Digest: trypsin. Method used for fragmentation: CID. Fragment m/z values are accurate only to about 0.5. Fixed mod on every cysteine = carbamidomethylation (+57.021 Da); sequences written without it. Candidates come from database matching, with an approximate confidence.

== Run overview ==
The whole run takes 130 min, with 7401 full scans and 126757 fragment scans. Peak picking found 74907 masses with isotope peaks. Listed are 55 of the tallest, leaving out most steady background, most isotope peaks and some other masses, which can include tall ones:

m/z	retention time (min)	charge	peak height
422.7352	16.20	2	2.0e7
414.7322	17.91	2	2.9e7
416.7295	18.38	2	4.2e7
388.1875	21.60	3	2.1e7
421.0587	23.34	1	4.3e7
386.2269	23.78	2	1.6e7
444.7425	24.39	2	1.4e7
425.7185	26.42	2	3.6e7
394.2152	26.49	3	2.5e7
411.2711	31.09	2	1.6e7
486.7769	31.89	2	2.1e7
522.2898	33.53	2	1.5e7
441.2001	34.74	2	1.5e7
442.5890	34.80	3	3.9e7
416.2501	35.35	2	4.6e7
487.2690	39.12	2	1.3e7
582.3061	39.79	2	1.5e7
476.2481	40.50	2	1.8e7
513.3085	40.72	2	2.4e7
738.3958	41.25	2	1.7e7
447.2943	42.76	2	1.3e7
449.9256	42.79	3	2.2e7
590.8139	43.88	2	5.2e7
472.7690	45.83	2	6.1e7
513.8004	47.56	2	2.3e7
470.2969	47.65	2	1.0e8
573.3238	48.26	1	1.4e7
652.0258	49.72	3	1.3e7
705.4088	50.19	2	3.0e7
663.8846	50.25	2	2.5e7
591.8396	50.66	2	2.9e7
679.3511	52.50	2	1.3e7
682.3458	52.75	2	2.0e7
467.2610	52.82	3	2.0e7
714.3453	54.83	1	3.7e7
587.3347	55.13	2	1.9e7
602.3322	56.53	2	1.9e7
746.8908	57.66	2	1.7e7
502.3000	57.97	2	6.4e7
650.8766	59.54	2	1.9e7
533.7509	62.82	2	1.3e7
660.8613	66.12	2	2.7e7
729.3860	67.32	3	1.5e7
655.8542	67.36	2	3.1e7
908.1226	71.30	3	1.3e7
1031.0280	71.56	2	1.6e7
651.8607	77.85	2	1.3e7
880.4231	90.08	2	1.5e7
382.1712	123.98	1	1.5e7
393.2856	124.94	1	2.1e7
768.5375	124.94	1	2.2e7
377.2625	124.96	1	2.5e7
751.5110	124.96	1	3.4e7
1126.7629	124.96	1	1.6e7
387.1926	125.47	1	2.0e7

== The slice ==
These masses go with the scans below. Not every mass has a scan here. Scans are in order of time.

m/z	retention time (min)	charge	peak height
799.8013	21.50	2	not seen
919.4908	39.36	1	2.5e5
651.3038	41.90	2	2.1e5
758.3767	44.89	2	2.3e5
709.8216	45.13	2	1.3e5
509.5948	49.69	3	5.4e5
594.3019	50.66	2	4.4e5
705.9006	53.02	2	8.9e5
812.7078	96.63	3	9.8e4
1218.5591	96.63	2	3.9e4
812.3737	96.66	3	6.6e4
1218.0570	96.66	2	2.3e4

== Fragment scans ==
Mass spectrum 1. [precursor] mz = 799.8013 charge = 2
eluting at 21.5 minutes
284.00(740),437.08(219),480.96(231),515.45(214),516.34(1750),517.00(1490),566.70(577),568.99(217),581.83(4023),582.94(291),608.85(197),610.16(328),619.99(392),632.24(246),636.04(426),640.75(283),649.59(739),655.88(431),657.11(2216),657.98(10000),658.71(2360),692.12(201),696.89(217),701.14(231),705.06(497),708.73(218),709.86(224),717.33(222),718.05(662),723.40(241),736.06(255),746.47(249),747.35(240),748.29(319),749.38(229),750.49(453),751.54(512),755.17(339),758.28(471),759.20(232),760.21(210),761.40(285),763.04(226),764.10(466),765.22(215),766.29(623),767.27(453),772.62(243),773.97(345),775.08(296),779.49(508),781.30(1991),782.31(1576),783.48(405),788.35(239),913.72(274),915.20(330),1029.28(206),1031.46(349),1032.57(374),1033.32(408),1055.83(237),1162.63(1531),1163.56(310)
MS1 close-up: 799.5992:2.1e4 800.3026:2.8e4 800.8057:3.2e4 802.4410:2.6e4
Identified fragments: none
Sequence: no confident match

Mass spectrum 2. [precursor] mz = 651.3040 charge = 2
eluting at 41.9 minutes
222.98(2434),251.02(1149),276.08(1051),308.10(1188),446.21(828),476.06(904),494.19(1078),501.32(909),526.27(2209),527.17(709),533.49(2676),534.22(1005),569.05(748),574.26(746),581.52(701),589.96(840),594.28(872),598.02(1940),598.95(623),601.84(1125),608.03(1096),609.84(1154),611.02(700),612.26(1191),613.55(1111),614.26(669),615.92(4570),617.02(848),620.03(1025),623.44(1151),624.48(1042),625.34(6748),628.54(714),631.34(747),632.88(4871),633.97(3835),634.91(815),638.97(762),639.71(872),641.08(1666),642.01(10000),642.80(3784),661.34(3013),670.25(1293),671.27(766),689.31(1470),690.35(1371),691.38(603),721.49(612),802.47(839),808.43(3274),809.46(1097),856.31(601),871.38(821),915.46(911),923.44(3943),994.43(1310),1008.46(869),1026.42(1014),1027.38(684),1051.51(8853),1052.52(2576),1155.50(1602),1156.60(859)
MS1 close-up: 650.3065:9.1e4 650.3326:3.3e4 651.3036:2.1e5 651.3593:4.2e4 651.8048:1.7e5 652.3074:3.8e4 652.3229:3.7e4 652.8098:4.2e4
Identified fragments: b2 = 251.02 | y2 = 276.08 | b3 = 308.10 | y4 = 446.21 | b5 = 494.19 | y10^2+ = 526.27 | y5 = 574.26 | y11^2+ = 608.03 | precursor-H2O^2+ = 642.01 | y6 = 661.34 | y7 = 808.43 | y7 isotope = 809.46 | b8 = 856.31 | y8 = 923.44 | y9 = 994.43 | b10-H2O = 1008.46 | b10 = 1026.42 | b10 isotope = 1027.38 | y10 = 1051.51 | y10 isotope = 1052.52 | b11 = 1155.50 | b11 isotope = 1156.60
Sequence: SYGADFSQAVEK
Certainty: 99%
Also possible: n/a

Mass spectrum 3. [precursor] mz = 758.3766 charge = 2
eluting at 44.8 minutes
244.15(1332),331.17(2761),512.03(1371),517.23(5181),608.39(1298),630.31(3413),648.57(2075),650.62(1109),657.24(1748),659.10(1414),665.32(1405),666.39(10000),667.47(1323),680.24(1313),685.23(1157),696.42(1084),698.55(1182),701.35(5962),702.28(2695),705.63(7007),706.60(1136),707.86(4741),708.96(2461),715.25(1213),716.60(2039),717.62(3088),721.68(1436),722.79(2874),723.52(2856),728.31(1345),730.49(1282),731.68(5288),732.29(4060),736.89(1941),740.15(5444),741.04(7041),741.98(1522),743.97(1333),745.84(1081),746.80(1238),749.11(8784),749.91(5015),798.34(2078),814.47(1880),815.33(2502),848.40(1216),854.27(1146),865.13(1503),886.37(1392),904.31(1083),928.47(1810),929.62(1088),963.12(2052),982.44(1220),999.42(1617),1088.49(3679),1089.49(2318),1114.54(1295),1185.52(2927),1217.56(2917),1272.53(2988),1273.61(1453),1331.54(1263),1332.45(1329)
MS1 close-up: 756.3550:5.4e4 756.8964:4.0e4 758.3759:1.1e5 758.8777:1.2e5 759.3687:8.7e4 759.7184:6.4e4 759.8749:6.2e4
Identified fragments: y2 = 244.15 | y3 = 331.17 | y5 = 517.23 | y6 = 630.31 | y12^2+ = 666.39 | b6-NH3 = 685.23 | y7 = 701.35 | b6 = 702.28 | y13^2+ = 722.79 | precursor-H2O^2+ = 749.11 | b7-NH3 = 798.34 | y8 = 814.47 | b7 = 815.33 | b8 = 886.37 | y9 = 928.47 | y9 isotope = 929.62 | b9-NH3 = 982.44 | b9 = 999.42 | y10 = 1088.49 | y10 isotope = 1089.49 | b10 = 1114.54 | b11 = 1185.52 | y11 = 1217.56 | b12 = 1272.53 | b12 isotope = 1273.61 | y12 = 1331.54
Sequence: AINECNLALDASPK
Certainty: 99%
Also possible: n/a

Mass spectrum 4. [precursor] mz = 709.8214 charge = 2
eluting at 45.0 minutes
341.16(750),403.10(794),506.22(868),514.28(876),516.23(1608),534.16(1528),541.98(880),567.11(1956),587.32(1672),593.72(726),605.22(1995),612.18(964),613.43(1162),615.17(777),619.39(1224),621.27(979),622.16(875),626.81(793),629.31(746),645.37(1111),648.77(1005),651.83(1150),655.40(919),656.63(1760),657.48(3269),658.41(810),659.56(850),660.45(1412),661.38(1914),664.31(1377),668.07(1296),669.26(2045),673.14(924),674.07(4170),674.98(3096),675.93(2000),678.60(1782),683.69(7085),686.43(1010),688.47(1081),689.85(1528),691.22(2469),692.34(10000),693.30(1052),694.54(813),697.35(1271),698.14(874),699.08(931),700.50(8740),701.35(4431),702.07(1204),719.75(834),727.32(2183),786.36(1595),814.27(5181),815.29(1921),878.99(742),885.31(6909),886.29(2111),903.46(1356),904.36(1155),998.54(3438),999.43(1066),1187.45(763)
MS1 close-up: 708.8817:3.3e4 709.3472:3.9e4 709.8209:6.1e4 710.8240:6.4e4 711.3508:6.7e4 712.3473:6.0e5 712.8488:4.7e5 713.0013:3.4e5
Identified fragments: b4-H2O = 403.10 | a5 = 506.22 | b5-H2O = 516.23 | b5 = 534.16 | y5 = 567.11 | b6-H2O = 587.32 | b6 = 605.22 | b7 = 692.34 | b7 isotope = 693.30 | precursor-H2O^2+ = 700.50 | y6 = 727.32 | y7 = 814.27 | y7 isotope = 815.29 | y8 = 885.31 | y8 isotope = 886.29 | y9 = 998.54 | y9 isotope = 999.43 | b11 = 1187.45
Sequence: YGSILASCGYDGR
Certainty: 99%
Also possible: n/a

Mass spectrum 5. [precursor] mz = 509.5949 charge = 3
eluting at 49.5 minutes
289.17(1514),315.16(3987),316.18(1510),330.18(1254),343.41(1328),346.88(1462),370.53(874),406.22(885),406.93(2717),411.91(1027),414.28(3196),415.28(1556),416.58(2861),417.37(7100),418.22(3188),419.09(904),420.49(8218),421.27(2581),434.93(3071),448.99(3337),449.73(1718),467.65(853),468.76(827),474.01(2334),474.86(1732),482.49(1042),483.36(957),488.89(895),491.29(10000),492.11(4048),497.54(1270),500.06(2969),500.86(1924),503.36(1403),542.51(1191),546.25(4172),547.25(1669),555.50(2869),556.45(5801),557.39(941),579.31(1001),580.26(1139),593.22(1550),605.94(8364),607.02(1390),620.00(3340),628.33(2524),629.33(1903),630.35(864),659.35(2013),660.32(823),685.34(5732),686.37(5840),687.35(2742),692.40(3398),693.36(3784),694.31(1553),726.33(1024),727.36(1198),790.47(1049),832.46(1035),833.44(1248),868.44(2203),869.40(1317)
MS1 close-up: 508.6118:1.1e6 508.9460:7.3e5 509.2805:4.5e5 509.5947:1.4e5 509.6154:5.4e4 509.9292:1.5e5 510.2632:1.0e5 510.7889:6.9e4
Identified fragments: y3 = 289.17 | y6^2+ = 330.18 | b7^2+ = 434.93 | y8^2+ = 467.65 | b8^2+ = 491.29 | y5 = 546.25 | y5 isotope = 547.25 | b9^2+ = 555.50 | b5 = 593.22 | b10^2+ = 620.00 | y6 = 659.35 | y6 isotope = 660.32 | b7 = 868.44 | b7 isotope = 869.40
Sequence: HLNLDFQLQEGGR
Certainty: 99%
Also possible: n/a

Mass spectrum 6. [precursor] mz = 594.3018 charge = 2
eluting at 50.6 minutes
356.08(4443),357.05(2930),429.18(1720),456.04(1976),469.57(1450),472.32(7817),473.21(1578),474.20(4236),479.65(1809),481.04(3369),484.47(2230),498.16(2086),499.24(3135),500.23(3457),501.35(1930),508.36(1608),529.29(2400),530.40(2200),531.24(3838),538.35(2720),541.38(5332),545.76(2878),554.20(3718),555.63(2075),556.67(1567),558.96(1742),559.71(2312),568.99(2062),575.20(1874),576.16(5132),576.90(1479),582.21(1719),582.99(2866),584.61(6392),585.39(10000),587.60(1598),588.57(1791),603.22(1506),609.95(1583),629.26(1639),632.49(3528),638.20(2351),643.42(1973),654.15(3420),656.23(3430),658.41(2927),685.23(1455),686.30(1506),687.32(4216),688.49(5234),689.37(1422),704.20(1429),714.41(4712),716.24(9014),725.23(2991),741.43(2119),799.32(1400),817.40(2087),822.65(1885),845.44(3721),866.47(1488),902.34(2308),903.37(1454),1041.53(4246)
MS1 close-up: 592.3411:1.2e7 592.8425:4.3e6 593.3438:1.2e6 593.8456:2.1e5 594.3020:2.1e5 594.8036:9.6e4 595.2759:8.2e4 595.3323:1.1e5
Identified fragments: y4 = 472.32 | y4 isotope = 473.21 | b5 = 474.20 | y9^2+ = 508.36 | b6 = 603.22 | y6 = 714.41 | b7 = 716.24 | y7 = 845.44 | y8 = 902.34 | y8 isotope = 903.37 | b10 = 1041.53
Sequence: GDLGMEIPVEK
Certainty: 98%
Also possible: n/a

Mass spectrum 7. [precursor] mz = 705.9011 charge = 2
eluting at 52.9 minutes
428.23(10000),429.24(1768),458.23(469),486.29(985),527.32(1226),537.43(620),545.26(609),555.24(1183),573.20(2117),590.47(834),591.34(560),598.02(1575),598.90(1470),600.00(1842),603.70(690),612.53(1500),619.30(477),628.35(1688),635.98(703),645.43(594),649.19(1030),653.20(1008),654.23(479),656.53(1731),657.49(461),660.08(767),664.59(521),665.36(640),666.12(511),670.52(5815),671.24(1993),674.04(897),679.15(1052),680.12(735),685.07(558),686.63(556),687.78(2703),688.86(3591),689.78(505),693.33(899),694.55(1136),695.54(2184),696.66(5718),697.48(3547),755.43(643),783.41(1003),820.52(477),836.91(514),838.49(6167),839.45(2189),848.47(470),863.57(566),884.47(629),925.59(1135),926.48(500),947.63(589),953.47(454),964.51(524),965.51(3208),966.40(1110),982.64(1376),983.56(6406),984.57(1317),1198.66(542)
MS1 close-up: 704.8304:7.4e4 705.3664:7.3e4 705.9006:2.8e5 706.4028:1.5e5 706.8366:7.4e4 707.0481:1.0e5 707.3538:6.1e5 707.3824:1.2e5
Identified fragments: y4 = 428.23 | b4 = 429.24 | a5 = 458.23 | b5 = 486.29 | y5 = 527.32 | a6 = 545.26 | b6-H2O = 555.24 | b6 = 573.20 | y12^2+ = 600.00 | y6 = 628.35 | y13^2+ = 656.53 | b7 = 670.52 | precursor-H2O^2+ = 696.66 | a8 = 755.43 | b8 = 783.41 | y8-H2O = 820.52 | y8 = 838.49 | y8 isotope = 839.45 | b9 = 884.47 | y9 = 925.59 | y9 isotope = 926.48 | y10-H2O = 964.51 | b10-H2O or y10-NH3 = 965.51 | y10 = 982.64 | b10 = 983.56 | b10 isotope = 984.57 | y12 = 1198.66
Sequence: VLN(deam)TGSPITVPVGR
Certainty: 95%
Also possible: n/a

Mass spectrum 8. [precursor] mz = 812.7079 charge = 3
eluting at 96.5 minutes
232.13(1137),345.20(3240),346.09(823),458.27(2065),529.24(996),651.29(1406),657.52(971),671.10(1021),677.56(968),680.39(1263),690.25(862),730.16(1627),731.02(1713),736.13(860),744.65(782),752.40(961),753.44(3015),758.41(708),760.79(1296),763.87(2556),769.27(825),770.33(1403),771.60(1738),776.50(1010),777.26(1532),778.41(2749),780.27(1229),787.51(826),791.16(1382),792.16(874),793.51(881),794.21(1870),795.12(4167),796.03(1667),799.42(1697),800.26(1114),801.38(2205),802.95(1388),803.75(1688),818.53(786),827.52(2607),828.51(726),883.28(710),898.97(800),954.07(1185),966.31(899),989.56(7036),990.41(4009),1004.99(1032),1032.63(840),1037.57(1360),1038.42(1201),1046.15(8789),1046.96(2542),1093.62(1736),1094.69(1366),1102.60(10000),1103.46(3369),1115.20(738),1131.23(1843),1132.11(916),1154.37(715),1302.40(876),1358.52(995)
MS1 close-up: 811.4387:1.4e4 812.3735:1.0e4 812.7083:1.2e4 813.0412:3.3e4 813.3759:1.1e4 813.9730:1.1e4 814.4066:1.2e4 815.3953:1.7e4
Identified fragments: y2 = 232.13 | y3 = 345.20 | y4 = 458.27 | y5 = 529.24 | b12^2+ or b6-NH3 = 651.29 | y6 = 657.52 | b14^2+ = 753.44 | y14^2+ = 770.33 | y7-H2O = 799.42 | y7-H2O isotope = 800.26 | y15-H2O^2+ = 818.53 | y15^2+ = 827.52 | b17^2+ = 954.07 | y17^2+ = 966.31 | b18^2+ = 989.56 | b19^2+ = 1046.15 | b20-H2O^2+ = 1093.62 | b20^2+ = 1102.60 | b21^2+ = 1131.23 | b11 = 1154.37 | b13 = 1358.52
Sequence: ADFGNYNDDAAFGFLCQALLGR with an M+1 precursor
Certainty: 90%
Also possible: n/a

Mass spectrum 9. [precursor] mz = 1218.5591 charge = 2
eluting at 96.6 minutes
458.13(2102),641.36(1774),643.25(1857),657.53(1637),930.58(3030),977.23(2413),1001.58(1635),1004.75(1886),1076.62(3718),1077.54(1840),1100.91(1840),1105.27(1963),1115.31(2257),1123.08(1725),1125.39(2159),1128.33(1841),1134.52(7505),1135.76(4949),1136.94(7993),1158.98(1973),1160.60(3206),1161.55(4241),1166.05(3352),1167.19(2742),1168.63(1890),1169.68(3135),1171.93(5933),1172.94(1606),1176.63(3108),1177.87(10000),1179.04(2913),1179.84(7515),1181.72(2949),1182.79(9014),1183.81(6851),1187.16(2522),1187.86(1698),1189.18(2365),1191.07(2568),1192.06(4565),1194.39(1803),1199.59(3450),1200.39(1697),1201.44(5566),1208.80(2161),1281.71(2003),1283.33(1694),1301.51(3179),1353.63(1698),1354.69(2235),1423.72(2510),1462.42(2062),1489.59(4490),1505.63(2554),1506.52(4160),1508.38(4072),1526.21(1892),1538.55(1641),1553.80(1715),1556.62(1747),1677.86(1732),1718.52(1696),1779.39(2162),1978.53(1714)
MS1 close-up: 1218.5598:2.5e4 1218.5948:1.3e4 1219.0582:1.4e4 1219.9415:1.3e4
Identified fragments: y4 = 458.13 | y11^2+ = 641.36 | y6 = 657.53 | y8 = 930.58 | y20^2+ = 1125.39 | y10 = 1134.52 | y21^2+ = 1182.79 | y11 = 1281.71 | b12 = 1301.51 | y13 = 1423.72 | b14 = 1505.63 | y14 = 1538.55
Sequence: ADFGNYNDDAAFGFLCQALLGR with an M+1 precursor
Certainty: 90%
Also possible: n/a

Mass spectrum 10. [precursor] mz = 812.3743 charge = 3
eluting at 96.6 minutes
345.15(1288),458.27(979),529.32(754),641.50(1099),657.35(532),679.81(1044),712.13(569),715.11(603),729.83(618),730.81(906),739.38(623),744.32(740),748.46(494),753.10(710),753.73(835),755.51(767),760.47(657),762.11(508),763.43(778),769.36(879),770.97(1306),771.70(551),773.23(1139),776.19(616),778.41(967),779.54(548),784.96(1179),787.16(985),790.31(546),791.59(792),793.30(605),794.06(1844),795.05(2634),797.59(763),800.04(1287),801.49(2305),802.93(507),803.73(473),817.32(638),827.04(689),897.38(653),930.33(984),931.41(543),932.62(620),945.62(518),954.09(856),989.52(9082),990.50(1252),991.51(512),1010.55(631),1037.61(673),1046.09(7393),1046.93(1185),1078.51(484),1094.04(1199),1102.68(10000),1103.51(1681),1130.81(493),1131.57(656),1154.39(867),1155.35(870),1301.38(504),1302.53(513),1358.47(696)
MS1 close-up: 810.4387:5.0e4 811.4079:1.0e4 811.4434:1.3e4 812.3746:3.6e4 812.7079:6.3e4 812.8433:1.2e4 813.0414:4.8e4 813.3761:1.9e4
Identified fragments: y3 = 345.15 | y4 = 458.27 | y5 = 529.32 | y11^2+ = 641.50 | y6 = 657.35 | b13^2+ = 679.81 | b14-H2O^2+ = 744.32 | b14^2+ = 753.73 | y7 = 817.32 | b8 = 897.38 | y8 = 930.33 | y8 isotope = 931.41 | b17^2+ = 954.09 | b18^2+ = 989.52 | b19^2+ = 1046.09 | b20^2+ = 1102.68 | b11 = 1154.39 | b12 = 1301.38 | b12 isotope = 1302.53 | b13 = 1358.47
Sequence: ADFGNYNDDAAFGFLCQALLGR
Certainty: 90%
Also possible: n/a

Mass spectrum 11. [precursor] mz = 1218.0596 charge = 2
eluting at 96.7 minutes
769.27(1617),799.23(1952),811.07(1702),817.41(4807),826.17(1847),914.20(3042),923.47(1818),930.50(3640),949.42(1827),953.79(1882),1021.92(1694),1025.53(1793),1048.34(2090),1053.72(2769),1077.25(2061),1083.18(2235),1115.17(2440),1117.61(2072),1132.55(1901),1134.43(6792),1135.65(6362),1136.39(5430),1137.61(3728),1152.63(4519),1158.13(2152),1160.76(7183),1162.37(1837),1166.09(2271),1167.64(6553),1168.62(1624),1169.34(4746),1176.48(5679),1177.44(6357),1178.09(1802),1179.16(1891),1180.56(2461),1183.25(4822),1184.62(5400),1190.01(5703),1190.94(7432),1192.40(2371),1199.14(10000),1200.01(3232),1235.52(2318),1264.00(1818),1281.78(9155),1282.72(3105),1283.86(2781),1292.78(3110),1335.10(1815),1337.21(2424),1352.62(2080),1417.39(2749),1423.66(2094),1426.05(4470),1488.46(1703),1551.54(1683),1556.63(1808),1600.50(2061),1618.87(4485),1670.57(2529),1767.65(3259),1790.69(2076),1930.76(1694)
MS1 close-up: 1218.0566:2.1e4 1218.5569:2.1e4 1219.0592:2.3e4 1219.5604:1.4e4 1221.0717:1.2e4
Identified fragments: y7 = 817.41 | y8 = 930.50 | b10 = 1083.18 | y10-NH3 = 1117.61 | y10 = 1134.43 | b11-H2O = 1136.39 | y11 = 1281.78 | y11 isotope = 1282.72 | y12 = 1352.62 | y13 = 1423.66 | b14-NH3 = 1488.46 | b15 = 1618.87 | y16 = 1767.65 | y17 = 1930.76
Sequence: ADFGNYNDDAAFGFLCQALLGR
Certainty: 90%
Also possible: n/a

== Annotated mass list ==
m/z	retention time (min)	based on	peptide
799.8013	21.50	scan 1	unknown
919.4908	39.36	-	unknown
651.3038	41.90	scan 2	SYGADFSQAVEK
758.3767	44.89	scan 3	AINECNLALDASPK
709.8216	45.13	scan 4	YGSILASCGYDGR
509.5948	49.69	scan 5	HLNLDFQLQEGGR
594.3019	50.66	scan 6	GDLGMEIPVEK
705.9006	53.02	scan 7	VLN(deam)TGSPITVPVGR
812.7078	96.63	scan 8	ADFGNYNDDAAFGFLCQALLGR with an M+1 precursor
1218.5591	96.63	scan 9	ADFGNYNDDAAFGFLCQALLGR with an M+1 precursor
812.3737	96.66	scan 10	ADFGNYNDDAAFGFLCQALLGR
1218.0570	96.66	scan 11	ADFGNYNDDAAFGFLCQALLGR